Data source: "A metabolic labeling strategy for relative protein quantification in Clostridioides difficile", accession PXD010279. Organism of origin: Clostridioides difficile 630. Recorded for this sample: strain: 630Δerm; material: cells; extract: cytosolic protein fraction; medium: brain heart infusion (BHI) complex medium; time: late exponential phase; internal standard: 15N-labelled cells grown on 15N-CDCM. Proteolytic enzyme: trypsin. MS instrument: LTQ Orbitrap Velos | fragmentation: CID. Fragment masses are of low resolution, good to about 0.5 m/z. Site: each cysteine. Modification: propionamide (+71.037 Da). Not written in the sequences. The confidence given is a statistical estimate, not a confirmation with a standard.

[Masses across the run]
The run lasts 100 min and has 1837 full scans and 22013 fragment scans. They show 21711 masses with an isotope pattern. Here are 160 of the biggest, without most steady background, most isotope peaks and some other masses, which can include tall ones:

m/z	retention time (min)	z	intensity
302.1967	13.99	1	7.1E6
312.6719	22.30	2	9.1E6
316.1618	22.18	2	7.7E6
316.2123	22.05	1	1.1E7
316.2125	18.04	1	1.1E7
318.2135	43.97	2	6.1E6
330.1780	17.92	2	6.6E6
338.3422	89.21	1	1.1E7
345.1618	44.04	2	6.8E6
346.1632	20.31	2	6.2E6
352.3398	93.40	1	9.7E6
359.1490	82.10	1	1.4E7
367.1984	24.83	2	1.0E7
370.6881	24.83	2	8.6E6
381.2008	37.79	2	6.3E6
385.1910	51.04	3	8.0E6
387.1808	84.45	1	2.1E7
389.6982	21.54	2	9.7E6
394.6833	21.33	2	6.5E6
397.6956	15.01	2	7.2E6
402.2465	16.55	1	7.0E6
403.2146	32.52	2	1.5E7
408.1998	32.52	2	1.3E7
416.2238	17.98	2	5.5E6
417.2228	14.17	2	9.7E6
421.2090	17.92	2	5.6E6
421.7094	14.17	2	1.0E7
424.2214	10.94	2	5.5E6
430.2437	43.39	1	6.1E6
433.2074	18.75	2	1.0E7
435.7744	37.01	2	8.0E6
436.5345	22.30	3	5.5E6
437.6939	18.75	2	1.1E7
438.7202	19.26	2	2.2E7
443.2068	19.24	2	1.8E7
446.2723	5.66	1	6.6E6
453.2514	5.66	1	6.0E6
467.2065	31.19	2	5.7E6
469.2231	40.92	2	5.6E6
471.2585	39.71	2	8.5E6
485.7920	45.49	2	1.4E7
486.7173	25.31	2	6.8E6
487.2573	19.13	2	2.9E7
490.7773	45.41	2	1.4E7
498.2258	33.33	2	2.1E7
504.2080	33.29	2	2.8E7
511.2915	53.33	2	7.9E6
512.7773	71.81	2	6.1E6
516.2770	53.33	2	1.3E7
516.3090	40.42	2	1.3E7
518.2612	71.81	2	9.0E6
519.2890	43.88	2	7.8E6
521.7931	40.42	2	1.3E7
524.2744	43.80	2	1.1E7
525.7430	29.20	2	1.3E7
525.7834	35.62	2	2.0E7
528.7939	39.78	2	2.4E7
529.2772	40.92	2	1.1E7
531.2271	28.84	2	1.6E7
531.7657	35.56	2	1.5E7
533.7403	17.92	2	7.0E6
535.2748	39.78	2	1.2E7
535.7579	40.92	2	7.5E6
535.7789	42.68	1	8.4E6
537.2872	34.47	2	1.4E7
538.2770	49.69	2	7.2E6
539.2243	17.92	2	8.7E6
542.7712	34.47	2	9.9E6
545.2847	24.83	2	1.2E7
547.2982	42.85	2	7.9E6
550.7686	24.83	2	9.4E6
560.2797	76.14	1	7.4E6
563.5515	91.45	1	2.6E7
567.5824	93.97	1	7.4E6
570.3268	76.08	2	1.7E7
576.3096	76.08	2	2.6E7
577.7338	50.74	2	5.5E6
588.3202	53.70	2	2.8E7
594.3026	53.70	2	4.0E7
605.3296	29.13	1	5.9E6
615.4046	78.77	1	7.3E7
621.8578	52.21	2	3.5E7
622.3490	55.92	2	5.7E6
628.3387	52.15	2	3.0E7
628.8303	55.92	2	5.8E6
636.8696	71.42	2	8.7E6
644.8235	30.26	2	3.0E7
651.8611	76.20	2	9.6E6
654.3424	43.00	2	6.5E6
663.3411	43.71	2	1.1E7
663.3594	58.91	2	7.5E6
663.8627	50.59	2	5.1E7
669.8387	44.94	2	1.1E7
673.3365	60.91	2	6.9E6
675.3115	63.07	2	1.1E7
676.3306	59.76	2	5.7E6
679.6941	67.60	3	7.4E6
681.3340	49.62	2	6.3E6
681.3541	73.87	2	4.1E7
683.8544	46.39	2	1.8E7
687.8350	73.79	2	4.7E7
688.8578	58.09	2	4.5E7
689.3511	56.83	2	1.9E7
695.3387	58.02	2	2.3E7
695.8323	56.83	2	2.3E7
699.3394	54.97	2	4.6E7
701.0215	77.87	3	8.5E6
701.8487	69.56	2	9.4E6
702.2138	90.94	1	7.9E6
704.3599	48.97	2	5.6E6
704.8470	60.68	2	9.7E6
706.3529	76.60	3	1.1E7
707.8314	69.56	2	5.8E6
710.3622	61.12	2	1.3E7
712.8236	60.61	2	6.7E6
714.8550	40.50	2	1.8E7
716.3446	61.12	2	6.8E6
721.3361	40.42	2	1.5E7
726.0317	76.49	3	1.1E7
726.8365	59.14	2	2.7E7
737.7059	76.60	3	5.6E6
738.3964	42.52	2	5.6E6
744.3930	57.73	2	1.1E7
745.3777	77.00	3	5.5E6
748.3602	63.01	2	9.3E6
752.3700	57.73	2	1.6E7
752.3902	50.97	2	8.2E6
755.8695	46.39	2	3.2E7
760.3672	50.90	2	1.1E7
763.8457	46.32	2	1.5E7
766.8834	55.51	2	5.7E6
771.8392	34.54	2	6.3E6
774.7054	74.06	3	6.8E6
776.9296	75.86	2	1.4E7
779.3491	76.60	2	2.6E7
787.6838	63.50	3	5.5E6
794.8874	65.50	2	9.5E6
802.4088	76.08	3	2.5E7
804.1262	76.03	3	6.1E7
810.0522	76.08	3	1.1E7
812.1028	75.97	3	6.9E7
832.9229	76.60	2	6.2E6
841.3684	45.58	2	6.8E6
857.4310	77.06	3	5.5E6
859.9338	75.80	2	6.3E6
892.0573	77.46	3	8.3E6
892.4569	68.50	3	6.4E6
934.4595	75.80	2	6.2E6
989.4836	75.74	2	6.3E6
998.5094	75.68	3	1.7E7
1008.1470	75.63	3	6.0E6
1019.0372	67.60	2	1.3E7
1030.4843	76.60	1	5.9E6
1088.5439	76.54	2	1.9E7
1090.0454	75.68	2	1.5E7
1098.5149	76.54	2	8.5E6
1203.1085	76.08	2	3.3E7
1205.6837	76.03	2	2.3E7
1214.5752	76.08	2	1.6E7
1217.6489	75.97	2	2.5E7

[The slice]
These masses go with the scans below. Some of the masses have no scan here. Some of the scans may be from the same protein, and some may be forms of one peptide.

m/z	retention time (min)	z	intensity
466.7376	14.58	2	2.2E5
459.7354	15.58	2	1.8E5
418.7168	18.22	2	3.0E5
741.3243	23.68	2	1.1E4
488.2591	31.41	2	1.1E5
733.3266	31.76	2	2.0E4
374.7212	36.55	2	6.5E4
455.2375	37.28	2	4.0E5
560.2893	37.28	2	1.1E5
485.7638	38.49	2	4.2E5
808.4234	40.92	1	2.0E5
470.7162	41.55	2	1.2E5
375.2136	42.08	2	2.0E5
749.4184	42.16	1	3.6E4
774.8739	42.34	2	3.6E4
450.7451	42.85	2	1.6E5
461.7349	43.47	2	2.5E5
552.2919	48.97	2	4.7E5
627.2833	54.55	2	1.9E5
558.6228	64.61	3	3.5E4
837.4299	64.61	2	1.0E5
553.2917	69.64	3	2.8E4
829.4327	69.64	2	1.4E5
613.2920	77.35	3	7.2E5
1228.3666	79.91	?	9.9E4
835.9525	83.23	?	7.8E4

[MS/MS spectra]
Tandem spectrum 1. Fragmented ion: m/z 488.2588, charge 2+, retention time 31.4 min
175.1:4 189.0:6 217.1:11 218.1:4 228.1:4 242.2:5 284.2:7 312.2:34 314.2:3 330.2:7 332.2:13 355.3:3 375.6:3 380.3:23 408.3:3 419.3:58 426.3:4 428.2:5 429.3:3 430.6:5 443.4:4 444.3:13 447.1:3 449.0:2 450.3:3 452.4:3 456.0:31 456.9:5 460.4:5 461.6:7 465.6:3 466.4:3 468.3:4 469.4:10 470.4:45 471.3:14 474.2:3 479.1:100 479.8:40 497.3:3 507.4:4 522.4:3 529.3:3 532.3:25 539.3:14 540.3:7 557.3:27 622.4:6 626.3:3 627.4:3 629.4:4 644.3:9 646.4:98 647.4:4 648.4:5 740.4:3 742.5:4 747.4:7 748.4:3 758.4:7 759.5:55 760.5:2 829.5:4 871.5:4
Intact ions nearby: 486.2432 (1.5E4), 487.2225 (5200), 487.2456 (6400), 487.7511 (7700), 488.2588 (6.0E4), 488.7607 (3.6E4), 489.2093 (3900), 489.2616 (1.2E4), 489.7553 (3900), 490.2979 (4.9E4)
Possible identities:
- DTINLSNAK | 99%
From: DNA mismatch repair protein MutS (mutS, Q187T6)
Ion assignments:
189.0 → a2
217.1 → b2
218.1 → y2
312.2 → b3-18
314.2 → y3-18
330.2 → b3
332.2 → y3
380.3 → y7(2+)
419.3 → y4
426.3 → b4-18
444.3 → b4
479.1 → precursor-18(2+)
529.3 → a5
532.3 → y5
539.3 → b5-18
557.3 → b5
626.3 → b6-18
629.4 → y6-17
644.3 → b6
646.4 → y6
647.4 → y6 13C
740.4 → b7-18
742.5 → y7-17
758.4 → b7
759.5 → y7
760.5 → y7 13C
829.5 → b8

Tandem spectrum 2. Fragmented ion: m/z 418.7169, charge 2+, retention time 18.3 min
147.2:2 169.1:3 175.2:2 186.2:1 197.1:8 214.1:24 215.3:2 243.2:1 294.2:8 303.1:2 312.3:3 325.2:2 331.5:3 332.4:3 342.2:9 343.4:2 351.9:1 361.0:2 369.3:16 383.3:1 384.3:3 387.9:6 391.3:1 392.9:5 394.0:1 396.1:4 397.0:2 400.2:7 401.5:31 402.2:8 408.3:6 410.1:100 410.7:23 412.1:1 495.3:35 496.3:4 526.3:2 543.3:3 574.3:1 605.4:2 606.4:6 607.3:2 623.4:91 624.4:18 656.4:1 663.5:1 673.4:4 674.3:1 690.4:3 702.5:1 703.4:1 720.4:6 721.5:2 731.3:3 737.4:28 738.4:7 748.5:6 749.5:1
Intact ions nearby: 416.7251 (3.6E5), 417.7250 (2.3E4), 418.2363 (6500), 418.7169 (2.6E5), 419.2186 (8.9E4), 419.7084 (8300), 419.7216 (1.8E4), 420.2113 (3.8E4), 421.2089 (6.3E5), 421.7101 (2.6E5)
Possible identities:
- VNQSNFK | 99%
From: DNA mismatch repair protein MutS (mutS, Q187T6)
Ion assignments:
147.2 → y1
197.1 → b2-17
214.1 → b2
294.2 → y2
312.3 → y5(2+)
325.2 → b3-17
342.2 → b3
369.3 → y6(2+)
408.3 → y3
410.1 → precursor-18(2+)
495.3 → y4
496.3 → y4 13C
543.3 → b5
605.4 → y5-18
606.4 → y5-17
607.3 → y5-17 13C
623.4 → y5
624.4 → y5 13C
673.4 → b6-17
674.3 → b6-17 13C
690.4 → b6
720.4 → y6-17
721.5 → y6-17 13C
737.4 → y6
738.4 → y6 13C

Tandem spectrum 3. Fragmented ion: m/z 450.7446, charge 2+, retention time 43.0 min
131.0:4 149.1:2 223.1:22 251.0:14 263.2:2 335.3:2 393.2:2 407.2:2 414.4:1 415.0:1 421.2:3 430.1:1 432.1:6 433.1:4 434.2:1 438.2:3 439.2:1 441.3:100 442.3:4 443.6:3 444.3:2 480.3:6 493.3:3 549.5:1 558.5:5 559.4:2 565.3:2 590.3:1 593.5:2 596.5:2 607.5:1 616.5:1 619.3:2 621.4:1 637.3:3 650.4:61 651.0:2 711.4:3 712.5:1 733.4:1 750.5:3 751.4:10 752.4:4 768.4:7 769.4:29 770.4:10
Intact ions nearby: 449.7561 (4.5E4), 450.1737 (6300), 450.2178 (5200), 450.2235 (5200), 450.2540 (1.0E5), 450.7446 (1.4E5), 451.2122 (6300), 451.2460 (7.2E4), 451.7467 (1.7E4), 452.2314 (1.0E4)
Possible identities:
- SYGIYVAK | 55%
- something else | 45%
From: DNA mismatch repair protein MutS (mutS, Q187T6), if the peptide is right
Ion assignments:
223.1 → a2
251.0 → b2
393.2 → a4
421.2 → b4
441.3 → precursor-18(2+)
480.3 → y4
650.4 → y6

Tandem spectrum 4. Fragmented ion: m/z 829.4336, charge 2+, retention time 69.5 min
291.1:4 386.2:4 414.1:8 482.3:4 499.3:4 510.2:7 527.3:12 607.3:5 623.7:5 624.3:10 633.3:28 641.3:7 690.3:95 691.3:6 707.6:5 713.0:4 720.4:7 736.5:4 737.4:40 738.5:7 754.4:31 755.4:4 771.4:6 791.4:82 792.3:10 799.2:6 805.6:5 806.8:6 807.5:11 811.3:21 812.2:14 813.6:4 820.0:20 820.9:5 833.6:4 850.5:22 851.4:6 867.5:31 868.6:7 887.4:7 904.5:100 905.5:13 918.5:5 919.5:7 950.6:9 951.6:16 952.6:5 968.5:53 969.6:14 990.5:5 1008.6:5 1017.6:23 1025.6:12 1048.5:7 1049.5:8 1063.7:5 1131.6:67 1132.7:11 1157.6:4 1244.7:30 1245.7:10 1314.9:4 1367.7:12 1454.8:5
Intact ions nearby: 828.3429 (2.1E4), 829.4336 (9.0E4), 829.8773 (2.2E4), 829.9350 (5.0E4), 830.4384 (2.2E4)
Possible identities:
- GENIINIITGPNMSGK | 99%
From: DNA mismatch repair protein MutS (mutS, Q187T6)
Ion assignments:
291.1 → y3
386.2 → a4
414.1 → b4
499.3 → a5
510.2 → b5-17
527.3 → b5
624.3 → b6-17
633.3 → y6
641.3 → b6
690.3 → y7
691.3 → y7 13C
737.4 → b7-17
738.5 → b7-17 13C
754.4 → b7
755.4 → b7 13C
791.4 → y8
792.3 → y8 13C
850.5 → b8-17
851.4 → b8-17 13C
867.5 → b8
868.6 → b8 13C
887.4 → y9-17
904.5 → y9
905.5 → y9 13C
950.6 → b9-18
951.6 → b9-17
952.6 → b9-17 13C
968.5 → b9
969.6 → b9 13C
1008.6 → b10-17
1017.6 → y10
1025.6 → b10
1131.6 → y11
1132.7 → y11 13C
1244.7 → y12
1245.7 → y12 13C
1367.7 → b13

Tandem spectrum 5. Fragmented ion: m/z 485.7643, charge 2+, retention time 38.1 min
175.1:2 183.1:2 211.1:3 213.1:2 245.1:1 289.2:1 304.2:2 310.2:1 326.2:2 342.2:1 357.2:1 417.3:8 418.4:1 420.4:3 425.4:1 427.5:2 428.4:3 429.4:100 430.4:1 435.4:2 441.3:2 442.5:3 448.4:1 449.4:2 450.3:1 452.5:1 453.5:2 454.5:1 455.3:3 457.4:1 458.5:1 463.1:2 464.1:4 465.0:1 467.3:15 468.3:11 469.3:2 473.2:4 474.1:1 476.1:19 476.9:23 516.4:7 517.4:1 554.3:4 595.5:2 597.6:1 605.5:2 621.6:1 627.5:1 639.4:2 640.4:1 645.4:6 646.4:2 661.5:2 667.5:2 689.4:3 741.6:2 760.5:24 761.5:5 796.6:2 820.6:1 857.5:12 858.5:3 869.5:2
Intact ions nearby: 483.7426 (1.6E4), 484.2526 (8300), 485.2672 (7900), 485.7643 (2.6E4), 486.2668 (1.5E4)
Possible identities:
- LPDEVIER | 99%
From: DNA mismatch repair protein MutS (mutS, Q187T6)
Ion assignments:
183.1 → a2
211.1 → b2
417.3 → y3
418.4 → y3 13C
429.4 → y7(2+)
455.3 → b4
476.9 → precursor-18(2+)
516.4 → y4
517.4 → y4 13C
554.3 → b5
645.4 → y5
646.4 → y5 13C
760.5 → y6
761.5 → y6 13C
857.5 → y7
858.5 → y7 13C

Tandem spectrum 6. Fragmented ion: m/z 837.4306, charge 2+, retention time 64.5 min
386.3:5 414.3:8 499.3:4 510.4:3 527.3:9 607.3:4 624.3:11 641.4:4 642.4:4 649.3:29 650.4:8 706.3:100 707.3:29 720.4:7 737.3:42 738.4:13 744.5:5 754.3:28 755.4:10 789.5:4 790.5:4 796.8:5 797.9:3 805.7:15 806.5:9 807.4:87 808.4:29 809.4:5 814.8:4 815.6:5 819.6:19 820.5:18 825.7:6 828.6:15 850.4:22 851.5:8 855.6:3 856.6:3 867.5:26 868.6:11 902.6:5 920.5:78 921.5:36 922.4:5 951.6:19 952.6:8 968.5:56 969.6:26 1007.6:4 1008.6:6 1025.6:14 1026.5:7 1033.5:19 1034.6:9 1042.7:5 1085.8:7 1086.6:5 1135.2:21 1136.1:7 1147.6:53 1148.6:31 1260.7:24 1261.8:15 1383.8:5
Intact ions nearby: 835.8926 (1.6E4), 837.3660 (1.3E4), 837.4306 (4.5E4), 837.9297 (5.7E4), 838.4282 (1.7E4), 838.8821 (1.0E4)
Relative to scan 4, this peptide measures about 15.99 Da heavier. Recurring here: that scan's b4, b5, b6, b7, b8, b9 and b10. Moved by the same mass: that scan's b13 to 1383.8, y6 to 649.3, y7 to 706.3, y8 to 807.4, y9 to 920.5.
Possible identities:
- GENIINIITGPNM(+15.99)SGK | 99%
From: DNA mismatch repair protein MutS (mutS, Q187T6)
Ion assignments:
386.3 → a4
414.3 → b4
499.3 → a5
510.4 → b5-17
527.3 → b5
624.3 → b6-17
641.4 → b6
649.3 → y6
650.4 → y6 13C
706.3 → y7
707.3 → y7 13C
737.3 → b7-17
738.4 → b7-17 13C
744.5 → y14(2+)
754.3 → b7
755.4 → b7 13C
789.5 → y8-18
790.5 → y8-17
807.4 → y8
808.4 → y8 13C
828.6 → precursor-18(2+)
867.5 → b8
868.6 → b8 13C
902.6 → y9-18
920.5 → y9
921.5 → y9 13C
951.6 → b9-17
952.6 → b9-17 13C
968.5 → b9
969.6 → b9 13C
1007.6 → b10-18
1008.6 → b10-17
1025.6 → b10
1026.5 → b10 13C
1033.5 → y10
1034.6 → y10 13C
1147.6 → y11
1148.6 → y11 13C
1260.7 → y12
1261.8 → y12 13C
1383.8 → b13

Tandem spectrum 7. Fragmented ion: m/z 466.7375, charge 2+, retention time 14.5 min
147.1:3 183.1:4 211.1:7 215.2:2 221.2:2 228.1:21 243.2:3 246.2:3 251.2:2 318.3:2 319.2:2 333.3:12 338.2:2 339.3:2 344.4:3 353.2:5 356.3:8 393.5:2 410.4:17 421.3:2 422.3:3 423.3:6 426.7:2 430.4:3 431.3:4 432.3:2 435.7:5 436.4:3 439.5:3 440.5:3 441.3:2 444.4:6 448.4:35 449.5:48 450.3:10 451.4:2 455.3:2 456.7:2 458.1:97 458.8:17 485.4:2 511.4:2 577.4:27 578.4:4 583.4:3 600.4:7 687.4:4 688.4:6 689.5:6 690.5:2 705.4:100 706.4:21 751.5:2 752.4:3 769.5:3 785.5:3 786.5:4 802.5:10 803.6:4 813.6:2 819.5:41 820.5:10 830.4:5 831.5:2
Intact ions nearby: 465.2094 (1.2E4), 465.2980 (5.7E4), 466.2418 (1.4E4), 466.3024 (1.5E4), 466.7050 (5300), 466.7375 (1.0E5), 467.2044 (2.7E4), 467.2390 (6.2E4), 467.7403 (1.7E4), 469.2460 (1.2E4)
Possible identities:
- INQEDSVK | 99%
From: DNA mismatch repair protein MutS (mutS, Q187T6)
Ion assignments:
147.1 → y1
228.1 → b2
246.2 → y2
333.3 → y3
338.2 → b3-18
339.3 → b3-17
353.2 → y6(2+)
356.3 → b3
410.4 → y7(2+)
430.4 → y4-18
431.3 → y4-17
448.4 → y4
458.1 → precursor-18(2+)
485.4 → b4
577.4 → y5
578.4 → y5 13C
583.4 → b5-17
600.4 → b5
688.4 → y6-17
705.4 → y6
706.4 → y6 13C
769.5 → b7-17
786.5 → b7
802.5 → y7-17
803.6 → y7-17 13C
819.5 → y7
820.5 → y7 13C

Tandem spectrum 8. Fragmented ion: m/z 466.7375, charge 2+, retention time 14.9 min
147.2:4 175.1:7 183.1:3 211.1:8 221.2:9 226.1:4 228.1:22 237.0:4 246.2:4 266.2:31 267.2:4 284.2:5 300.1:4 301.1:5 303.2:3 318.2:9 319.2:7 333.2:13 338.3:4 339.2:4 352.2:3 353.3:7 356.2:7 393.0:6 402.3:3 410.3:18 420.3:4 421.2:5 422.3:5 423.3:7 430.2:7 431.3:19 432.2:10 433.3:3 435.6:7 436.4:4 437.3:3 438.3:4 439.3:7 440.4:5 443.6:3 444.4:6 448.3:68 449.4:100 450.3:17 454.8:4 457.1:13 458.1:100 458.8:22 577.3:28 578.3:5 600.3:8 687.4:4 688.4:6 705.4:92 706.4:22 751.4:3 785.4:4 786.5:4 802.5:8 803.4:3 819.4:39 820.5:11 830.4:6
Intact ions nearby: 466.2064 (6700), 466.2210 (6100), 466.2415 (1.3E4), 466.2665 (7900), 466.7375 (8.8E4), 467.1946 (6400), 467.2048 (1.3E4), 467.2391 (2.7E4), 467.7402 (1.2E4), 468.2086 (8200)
The same precursor as scan 7 and at about the same time. The peaks in common include that scan's y1, y2, y3, y4, y5, y6, y7 and y7(2+).
Possible identities:
- INQEDSVK | 99%
From: DNA mismatch repair protein MutS (mutS, Q187T6)
Ion assignments:
147.2 → y1
211.1 → b2-17
228.1 → b2
246.2 → y2
333.2 → y3
338.3 → b3-18
339.2 → b3-17
356.2 → b3
410.3 → y7(2+)
430.2 → y4-18
431.3 → y4-17
448.3 → y4
458.1 → precursor-18(2+)
577.3 → y5
578.3 → y5 13C
600.3 → b5
688.4 → y6-17
705.4 → y6
706.4 → y6 13C
786.5 → b7
802.5 → y7-17
803.4 → y7-17 13C
819.4 → y7
820.5 → y7 13C

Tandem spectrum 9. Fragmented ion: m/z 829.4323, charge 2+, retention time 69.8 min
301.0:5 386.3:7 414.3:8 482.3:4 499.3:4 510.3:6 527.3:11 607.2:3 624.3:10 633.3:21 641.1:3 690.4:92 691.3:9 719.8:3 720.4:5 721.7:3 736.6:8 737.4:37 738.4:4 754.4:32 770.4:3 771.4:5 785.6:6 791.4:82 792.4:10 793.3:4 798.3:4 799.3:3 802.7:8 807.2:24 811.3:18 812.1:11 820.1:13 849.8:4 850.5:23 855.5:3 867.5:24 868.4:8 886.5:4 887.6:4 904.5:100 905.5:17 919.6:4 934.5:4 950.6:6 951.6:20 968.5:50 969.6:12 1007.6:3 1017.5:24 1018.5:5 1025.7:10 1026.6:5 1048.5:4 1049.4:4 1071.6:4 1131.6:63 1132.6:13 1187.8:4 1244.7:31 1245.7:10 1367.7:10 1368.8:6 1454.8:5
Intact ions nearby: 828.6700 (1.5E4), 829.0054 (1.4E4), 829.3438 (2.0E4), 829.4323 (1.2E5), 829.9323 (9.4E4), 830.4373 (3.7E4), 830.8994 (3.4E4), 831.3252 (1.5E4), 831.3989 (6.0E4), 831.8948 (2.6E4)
Same precursor as scan 4 and at about the same time. Recurring here: that scan's b13, y6, y7, y8, y9, y10, y11 and y12.
Possible identities:
- GENIINIITGPNMSGK | 99%
From: DNA mismatch repair protein MutS (mutS, Q187T6)
Ion assignments:
301.0 → b3
386.3 → a4
414.3 → b4
499.3 → a5
510.3 → b5-17
527.3 → b5
624.3 → b6-17
633.3 → y6
690.4 → y7
691.3 → y7 13C
736.6 → y14(2+)
737.4 → b7-17
738.4 → b7-17 13C
754.4 → b7
791.4 → y8
792.4 → y8 13C
850.5 → b8-17
867.5 → b8
868.4 → b8 13C
886.5 → y9-18
904.5 → y9
905.5 → y9 13C
950.6 → b9-18
951.6 → b9-17
968.5 → b9
969.6 → b9 13C
1007.6 → b10-18
1017.5 → y10
1018.5 → y10 13C
1025.7 → b10
1026.6 → b10 13C
1131.6 → y11
1132.6 → y11 13C
1244.7 → y12
1245.7 → y12 13C
1367.7 → b13
1368.8 → b13 13C

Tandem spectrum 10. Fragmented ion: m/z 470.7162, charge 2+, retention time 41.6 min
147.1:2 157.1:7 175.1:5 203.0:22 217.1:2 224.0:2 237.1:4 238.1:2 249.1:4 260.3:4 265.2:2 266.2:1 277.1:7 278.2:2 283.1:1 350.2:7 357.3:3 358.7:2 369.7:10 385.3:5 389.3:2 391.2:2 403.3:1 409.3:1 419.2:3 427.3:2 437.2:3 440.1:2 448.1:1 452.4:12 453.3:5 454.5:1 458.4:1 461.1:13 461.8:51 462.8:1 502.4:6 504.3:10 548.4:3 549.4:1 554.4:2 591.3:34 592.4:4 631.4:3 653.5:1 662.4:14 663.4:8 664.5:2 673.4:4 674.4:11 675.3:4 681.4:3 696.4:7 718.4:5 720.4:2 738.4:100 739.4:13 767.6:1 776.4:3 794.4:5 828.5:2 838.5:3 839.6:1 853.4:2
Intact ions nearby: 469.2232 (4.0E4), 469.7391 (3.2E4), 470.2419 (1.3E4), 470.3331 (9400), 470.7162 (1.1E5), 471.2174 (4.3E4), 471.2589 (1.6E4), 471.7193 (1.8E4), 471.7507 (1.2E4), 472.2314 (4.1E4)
Possible identities:
- SDFSDELK | 99%
From: DNA mismatch repair protein MutS (mutS, Q187T6)
Ion assignments:
175.1 → a2
203.0 → b2
260.3 → y2
350.2 → b3
369.7 → y6(2+)
389.3 → y3
419.2 → b4-18
437.2 → b4
461.8 → precursor-18(2+)
504.3 → y4
591.3 → y5
592.4 → y5 13C
681.4 → b6
738.4 → y6
739.4 → y6 13C
776.4 → b7-18
794.4 → b7
853.4 → y7

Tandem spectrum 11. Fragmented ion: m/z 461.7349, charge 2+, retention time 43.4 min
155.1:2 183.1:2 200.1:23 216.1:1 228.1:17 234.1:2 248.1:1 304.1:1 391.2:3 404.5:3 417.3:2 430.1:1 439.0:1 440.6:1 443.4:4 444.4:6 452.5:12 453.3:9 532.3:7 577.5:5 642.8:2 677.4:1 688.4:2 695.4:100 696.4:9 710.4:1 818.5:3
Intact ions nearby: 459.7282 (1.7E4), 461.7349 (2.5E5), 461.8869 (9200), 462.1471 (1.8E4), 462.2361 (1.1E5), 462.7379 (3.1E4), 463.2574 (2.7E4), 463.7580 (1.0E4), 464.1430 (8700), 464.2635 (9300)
Possible identities:
- NIYDIER | 99%
From: DNA mismatch repair protein MutS (mutS, Q187T6)
Ion assignments:
200.1 → a2
228.1 → b2
304.1 → y2
391.2 → b3
417.3 → y3
452.5 → precursor-18(2+)
532.3 → y4
677.4 → y5-18
695.4 → y5
696.4 → y5 13C

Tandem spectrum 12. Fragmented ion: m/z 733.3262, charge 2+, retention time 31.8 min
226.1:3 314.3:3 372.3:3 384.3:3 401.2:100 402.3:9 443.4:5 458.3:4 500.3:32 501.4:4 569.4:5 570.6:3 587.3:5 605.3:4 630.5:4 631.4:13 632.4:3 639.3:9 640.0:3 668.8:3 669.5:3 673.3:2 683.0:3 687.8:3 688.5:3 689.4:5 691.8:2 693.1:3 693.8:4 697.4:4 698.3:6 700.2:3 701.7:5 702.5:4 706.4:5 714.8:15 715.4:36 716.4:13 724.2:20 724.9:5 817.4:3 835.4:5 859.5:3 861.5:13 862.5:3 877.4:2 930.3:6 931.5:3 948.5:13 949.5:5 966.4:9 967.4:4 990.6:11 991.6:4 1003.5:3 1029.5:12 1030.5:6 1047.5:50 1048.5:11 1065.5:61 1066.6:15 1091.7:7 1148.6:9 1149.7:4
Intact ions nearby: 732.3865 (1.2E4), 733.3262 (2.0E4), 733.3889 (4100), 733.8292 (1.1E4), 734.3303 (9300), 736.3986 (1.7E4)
Possible identities:
- TSEGTEETMVPER | 99%
From: Phosphoenolpyruvate synthase (CD630_05820, Q189C8)
Ion assignments:
384.3 → y3-17
401.2 → y3
402.3 → y3 13C
458.3 → b5-18
500.3 → y4
501.4 → y4 13C
587.3 → b6-18
605.3 → b6
631.4 → y5
632.4 → y5 13C
639.3 → y11(2+)
683.0 → y12(2+)
715.4 → y6-17
724.2 → precursor-18(2+)
817.4 → b8-18
835.4 → b8
861.5 → y7
862.5 → y7 13C
948.5 → b9-18
949.5 → b9-18 13C
966.4 → b9
967.4 → b9 13C
990.6 → y8
991.6 → y8 13C
1047.5 → b10-18
1048.5 → b10-18 13C
1065.5 → b10
1066.6 → b10 13C
1148.6 → y10
1149.7 → y10 13C

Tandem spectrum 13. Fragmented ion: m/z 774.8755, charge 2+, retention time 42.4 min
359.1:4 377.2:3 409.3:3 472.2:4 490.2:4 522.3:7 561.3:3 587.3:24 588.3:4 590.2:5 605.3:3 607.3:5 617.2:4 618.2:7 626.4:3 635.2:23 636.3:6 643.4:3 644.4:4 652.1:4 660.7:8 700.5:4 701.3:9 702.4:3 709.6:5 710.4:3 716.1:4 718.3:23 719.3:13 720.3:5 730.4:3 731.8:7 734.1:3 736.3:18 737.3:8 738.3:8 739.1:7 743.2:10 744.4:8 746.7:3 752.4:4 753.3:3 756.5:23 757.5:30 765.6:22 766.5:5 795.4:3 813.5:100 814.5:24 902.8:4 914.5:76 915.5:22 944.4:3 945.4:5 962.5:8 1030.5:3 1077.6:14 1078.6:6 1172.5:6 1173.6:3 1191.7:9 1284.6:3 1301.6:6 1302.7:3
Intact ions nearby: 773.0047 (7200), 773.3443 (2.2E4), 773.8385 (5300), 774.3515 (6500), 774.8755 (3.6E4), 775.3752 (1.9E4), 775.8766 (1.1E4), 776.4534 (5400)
Possible identities:
- IDENYTPEPIETK | 99%
From: 5-aminoimidazole-4-carboxamide ribonucleotide transformylase (CD630_08410, Q18A34)
Ion assignments:
377.2 → y3
472.2 → b4
490.2 → y4
587.3 → y5
588.3 → y5 13C
607.3 → a5
617.2 → b5-18
618.2 → b5-17
635.2 → b5
636.3 → b5 13C
718.3 → b6-18 or y12(2+)
736.3 → b6
737.3 → b6 13C
795.4 → y7-18
813.5 → y7
814.5 → y7 13C
914.5 → y8
915.5 → y8 13C
944.4 → b8-18
945.4 → b8-17
962.5 → b8
1077.6 → y9
1078.6 → y9 13C
1172.5 → b10
1191.7 → y10
1284.6 → b11-17
1301.6 → b11

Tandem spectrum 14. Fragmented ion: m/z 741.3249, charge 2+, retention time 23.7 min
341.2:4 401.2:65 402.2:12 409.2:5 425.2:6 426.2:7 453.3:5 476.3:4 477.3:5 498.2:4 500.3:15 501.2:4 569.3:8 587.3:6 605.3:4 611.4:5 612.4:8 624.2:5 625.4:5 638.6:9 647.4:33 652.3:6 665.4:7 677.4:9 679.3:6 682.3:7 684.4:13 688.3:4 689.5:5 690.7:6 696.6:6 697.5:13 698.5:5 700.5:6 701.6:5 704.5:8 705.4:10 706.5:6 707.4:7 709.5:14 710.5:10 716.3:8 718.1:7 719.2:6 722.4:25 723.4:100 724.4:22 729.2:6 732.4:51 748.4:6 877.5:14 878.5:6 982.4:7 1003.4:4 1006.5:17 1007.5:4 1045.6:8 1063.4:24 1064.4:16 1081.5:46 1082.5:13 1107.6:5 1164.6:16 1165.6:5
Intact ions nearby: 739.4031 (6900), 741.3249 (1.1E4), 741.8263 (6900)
Against scan 12, this peptide measures about 16.00 Da heavier. Shared peaks include that scan's b6, y3 and y4. Moved by the same mass: scan 12's b9 to 982.4, b10 to 1081.5, y5 to 647.4, y7 to 877.5, y8 to 1006.5.
Possible identities:
- TSEGTEETM(+15.99)VPER | 99%
From: Phosphoenolpyruvate synthase (CD630_05820, Q189C8)
Ion assignments:
401.2 → y3
402.2 → y3 13C
476.3 → b5
500.3 → y4
501.2 → y4 13C
587.3 → b6-18
605.3 → b6
647.4 → y5
716.3 → b7-18
732.4 → precursor-18(2+)
748.4 → y6
877.5 → y7
878.5 → y7 13C
982.4 → b9
1006.5 → y8
1007.5 → y8 13C
1063.4 → b10-18
1064.4 → b10-18 13C
1081.5 → b10
1082.5 → b10 13C
1107.6 → y9
1164.6 → y10
1165.6 → y10 13C

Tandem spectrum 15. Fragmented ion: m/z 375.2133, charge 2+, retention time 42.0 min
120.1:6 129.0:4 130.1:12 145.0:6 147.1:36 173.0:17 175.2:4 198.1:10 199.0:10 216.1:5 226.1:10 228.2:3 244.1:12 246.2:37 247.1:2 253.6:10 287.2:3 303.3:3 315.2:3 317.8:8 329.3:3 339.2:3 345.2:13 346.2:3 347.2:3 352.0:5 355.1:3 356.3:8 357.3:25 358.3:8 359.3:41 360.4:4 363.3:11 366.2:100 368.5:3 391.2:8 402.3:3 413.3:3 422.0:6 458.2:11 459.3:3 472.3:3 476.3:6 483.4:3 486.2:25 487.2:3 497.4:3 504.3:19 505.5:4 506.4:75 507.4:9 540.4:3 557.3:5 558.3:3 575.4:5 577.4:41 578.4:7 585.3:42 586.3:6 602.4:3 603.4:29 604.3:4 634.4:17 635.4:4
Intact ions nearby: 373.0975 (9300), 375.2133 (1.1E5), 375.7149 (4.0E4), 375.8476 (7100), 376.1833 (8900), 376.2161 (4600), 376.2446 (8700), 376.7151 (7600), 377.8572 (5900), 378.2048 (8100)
Possible identities:
- N(+0.98)GAFLVK | 99%
From: DNA mismatch repair protein MutS (mutS, Q187T6)
Ion assignments:
120.1 → immonium F
130.1 → y1-17
145.0 → a2
147.1 → y1
173.0 → b2
216.1 → a3
226.1 → b3-18
228.2 → y2-18
244.1 → b3
246.2 → y2
253.6 → y4(2+)
317.8 → y6(2+)
359.3 → y3
360.4 → y3 13C
366.2 → precursor-18(2+)
391.2 → b4
476.3 → a5
486.2 → b5-18
504.3 → b5
505.5 → b5 13C
506.4 → y4
507.4 → y4 13C
575.4 → a6
577.4 → y5
578.4 → y5 13C
585.3 → b6-18
603.4 → b6
604.3 → b6 13C
634.4 → y6
635.4 → y6 13C

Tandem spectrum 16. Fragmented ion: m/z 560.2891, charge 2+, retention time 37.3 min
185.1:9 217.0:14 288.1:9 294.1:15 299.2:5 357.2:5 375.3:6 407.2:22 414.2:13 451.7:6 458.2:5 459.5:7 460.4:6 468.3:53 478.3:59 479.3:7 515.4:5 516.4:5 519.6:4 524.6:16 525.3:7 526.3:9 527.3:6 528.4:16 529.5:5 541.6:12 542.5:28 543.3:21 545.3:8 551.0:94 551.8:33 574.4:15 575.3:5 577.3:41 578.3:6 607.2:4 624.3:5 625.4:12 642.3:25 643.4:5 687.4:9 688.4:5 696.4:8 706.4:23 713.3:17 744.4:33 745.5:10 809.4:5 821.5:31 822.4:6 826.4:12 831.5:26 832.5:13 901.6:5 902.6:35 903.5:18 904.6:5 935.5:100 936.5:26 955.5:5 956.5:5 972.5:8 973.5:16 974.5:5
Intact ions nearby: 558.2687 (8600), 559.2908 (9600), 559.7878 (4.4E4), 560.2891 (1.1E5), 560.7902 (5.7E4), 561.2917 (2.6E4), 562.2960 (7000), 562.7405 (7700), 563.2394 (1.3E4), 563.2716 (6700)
Possible identities:
- ALNDEVALM(+15.99)K | 99%
From: DNA mismatch repair protein MutS (mutS, Q187T6)
Ion assignments:
185.1 → b2
294.1 → y2
299.2 → b3
407.2 → y3
414.2 → b4
468.3 → y8(2+)
478.3 → y4
479.3 → y4 13C
525.3 → b5-18
526.3 → b5-17
543.3 → b5
551.0 → precursor-18(2+)
577.3 → y5
578.3 → y5 13C
624.3 → b6-18
625.4 → b6-17
642.3 → b6
643.4 → b6 13C
696.4 → b7-17
706.4 → y6
713.3 → b7
809.4 → b8-17
821.5 → y7
822.4 → y7 13C
826.4 → b8
935.5 → y8
936.5 → y8 13C
955.5 → b9-18
973.5 → b9
974.5 → b9 13C

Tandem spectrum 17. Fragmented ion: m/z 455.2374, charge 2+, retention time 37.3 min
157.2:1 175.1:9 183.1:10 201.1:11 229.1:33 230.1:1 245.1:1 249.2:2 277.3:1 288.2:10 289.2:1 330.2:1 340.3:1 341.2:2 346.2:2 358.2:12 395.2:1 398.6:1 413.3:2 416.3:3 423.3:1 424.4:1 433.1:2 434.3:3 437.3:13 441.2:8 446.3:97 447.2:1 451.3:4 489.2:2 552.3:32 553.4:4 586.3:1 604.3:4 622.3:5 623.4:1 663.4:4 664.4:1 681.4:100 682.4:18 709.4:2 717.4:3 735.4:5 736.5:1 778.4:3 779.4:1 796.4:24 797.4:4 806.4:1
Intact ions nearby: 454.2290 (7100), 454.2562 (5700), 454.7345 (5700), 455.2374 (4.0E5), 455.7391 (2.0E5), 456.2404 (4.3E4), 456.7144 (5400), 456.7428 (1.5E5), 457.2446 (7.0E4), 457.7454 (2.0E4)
Possible identities:
- LDETYIR | 99%
From: DNA mismatch repair protein MutS (mutS, Q187T6)
Ion assignments:
175.1 → y1
201.1 → a2
229.1 → b2
288.2 → y2
358.2 → b3
434.3 → y3-17
441.2 → b4-18
446.3 → precursor-18(2+)
451.3 → y3
552.3 → y4
553.4 → y4 13C
604.3 → b5-18
622.3 → b5
623.4 → b5 13C
663.4 → y5-18
681.4 → y5
682.4 → y5 13C
717.4 → b6-18
735.4 → b6
736.5 → b6 13C
778.4 → y6-18
796.4 → y6
797.4 → y6 13C

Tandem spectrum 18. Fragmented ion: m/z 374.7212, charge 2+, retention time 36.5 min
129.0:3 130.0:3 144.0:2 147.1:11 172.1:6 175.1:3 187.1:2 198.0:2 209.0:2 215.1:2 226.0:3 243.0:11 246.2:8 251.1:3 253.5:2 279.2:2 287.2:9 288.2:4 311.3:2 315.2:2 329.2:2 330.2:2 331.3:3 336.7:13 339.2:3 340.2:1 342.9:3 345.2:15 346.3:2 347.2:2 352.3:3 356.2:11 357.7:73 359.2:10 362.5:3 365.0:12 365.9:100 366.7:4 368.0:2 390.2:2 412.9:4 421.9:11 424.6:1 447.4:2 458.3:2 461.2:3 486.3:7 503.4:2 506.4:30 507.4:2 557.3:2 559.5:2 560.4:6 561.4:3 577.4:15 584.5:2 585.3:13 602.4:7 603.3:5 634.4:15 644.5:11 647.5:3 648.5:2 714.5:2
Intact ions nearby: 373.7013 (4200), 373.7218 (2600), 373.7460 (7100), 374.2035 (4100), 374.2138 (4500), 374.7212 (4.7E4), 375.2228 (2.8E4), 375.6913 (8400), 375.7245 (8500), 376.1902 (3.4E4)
Relative to scan 15, the neutral mass is about 0.98 Da lighter. The peaks in common include scan 15's y1, y2, y3, y4, y5 and y6.
Possible identities:
- NGAFLVK | 99%
From: DNA mismatch repair protein MutS (mutS, Q187T6)
Ion assignments:
129.0 → y1-18
147.1 → y1
172.1 → b2
215.1 → a3
226.0 → b3-17
243.0 → b3
246.2 → y2
359.2 → y3
365.9 → precursor-18(2+)
390.2 → b4
486.3 → b5-17
503.4 → b5
506.4 → y4
507.4 → y4 13C
560.4 → y5-17
561.4 → y5-17 13C
577.4 → y5
585.3 → b6-17
602.4 → b6
634.4 → y6

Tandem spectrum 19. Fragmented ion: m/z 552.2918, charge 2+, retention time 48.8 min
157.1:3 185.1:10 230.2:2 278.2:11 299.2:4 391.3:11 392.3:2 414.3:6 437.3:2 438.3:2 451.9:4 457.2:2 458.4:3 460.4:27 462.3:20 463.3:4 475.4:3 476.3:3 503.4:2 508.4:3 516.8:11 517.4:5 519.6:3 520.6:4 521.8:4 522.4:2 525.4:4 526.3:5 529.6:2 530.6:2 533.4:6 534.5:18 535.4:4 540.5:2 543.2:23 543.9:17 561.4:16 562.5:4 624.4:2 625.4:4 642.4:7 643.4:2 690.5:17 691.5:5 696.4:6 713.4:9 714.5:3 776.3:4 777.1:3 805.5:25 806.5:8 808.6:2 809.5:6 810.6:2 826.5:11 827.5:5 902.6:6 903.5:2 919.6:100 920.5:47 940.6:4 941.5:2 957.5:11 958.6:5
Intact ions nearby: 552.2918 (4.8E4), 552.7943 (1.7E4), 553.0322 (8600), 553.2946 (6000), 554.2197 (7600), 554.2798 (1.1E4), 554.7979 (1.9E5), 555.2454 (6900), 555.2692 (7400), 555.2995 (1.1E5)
Against scan 16, the neutral mass is about 15.99 Da lighter. Shared peaks include scan 16's b2, b3, b4, b6, b7 and b8. Shifted by that mass: scan 16's b9 to 957.5, y2 to 278.2, y3 to 391.3, y4 to 462.3, y5 to 561.4.
Possible identities:
- ALNDEVALMK | 99%
From: DNA mismatch repair protein MutS (mutS, Q187T6)
Ion assignments:
185.1 → b2
278.2 → y2
299.2 → b3
391.3 → y3
392.3 → y3 13C
414.3 → b4
460.4 → y8(2+)
462.3 → y4
463.3 → y4 13C
516.8 → y9(2+)
525.4 → b5-18
526.3 → b5-17
561.4 → y5
562.5 → y5 13C
624.4 → b6-18
625.4 → b6-17
642.4 → b6
643.4 → b6 13C
690.5 → y6
691.5 → y6 13C
696.4 → b7-17
713.4 → b7
714.5 → b7 13C
805.5 → y7
806.5 → y7 13C
808.6 → b8-18
809.5 → b8-17
810.6 → b8-17 13C
826.5 → b8
827.5 → b8 13C
902.6 → y8-17
903.5 → y8-17 13C
919.6 → y8
920.5 → y8 13C
940.6 → b9-17
941.5 → b9-17 13C
957.5 → b9
958.6 → b9 13C

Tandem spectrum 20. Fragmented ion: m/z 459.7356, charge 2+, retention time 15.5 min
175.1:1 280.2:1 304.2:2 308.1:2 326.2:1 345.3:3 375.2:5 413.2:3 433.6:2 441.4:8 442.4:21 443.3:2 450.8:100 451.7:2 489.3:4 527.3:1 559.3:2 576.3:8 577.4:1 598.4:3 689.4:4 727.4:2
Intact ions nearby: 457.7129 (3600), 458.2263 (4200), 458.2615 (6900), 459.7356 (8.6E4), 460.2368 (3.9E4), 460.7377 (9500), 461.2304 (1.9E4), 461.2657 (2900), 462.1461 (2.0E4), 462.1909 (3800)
Possible identities:
- QTLSNAER | 99%
From: DNA mismatch repair protein MutS (mutS, Q187T6)
Ion assignments:
304.2 → y2
326.2 → b3-17
345.3 → y6(2+)
375.2 → y3
413.2 → b4-17
450.8 → precursor-18(2+)
489.3 → y4
576.3 → y5
577.4 → y5 13C
598.4 → b6-17
689.4 → y6
727.4 → b7-17

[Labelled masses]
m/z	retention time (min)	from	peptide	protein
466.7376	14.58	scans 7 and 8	INQEDSVK	mutS
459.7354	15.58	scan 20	QTLSNAER	mutS
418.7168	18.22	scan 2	VNQSNFK	mutS
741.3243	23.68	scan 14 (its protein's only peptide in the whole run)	TSEGTEETM(+15.99)VPER	Phosphoenolpyruvate synthase (Q189C8) (rests on one peptide)
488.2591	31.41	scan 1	DTINLSNAK	mutS
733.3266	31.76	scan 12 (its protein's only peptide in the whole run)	TSEGTEETMVPER	Phosphoenolpyruvate synthase (Q189C8) (rests on one peptide)
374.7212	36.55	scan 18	NGAFLVK	mutS
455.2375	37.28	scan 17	LDETYIR	mutS
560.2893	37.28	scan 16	ALNDEVALM(+15.99)K	mutS
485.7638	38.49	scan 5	LPDEVIER	mutS
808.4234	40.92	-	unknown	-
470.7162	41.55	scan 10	SDFSDELK	mutS
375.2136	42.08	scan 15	N(+0.98)GAFLVK	mutS
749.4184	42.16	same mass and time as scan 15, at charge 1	N(+0.98)GAFLVK	mutS
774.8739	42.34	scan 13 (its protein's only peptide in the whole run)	IDENYTPEPIETK	5-aminoimidazole-4-carboxamide ribonucleotide transformylase (Q18A34) (rests on one peptide)
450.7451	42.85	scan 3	SYGIYVAK (uncertain)	mutS, if the peptide is right
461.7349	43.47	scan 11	NIYDIER	mutS
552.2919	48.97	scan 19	ALNDEVALMK	mutS
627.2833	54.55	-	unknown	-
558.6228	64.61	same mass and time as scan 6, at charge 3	GENIINIITGPNM(+15.99)SGK	mutS
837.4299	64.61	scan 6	GENIINIITGPNM(+15.99)SGK	mutS
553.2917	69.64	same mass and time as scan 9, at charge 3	GENIINIITGPNMSGK	mutS
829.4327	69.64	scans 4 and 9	GENIINIITGPNMSGK	mutS
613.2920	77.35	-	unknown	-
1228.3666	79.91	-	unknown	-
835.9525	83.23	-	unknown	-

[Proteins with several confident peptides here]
- Scans 1, 2, 4, 5, 6, 7, 8, 9, 10, 11, 15, 16, 17, 18, 19 and 20: 11 peptides of DNA mismatch repair protein MutS (mutS, Q187T6). These scans cover residues 346-352, 382-390, 429-436, 444-450, 489-495, 497-504, 611-626, 787-794, 834-840, 873-882 and 890-897 of its 947 residues. Scan 3 may belong here too.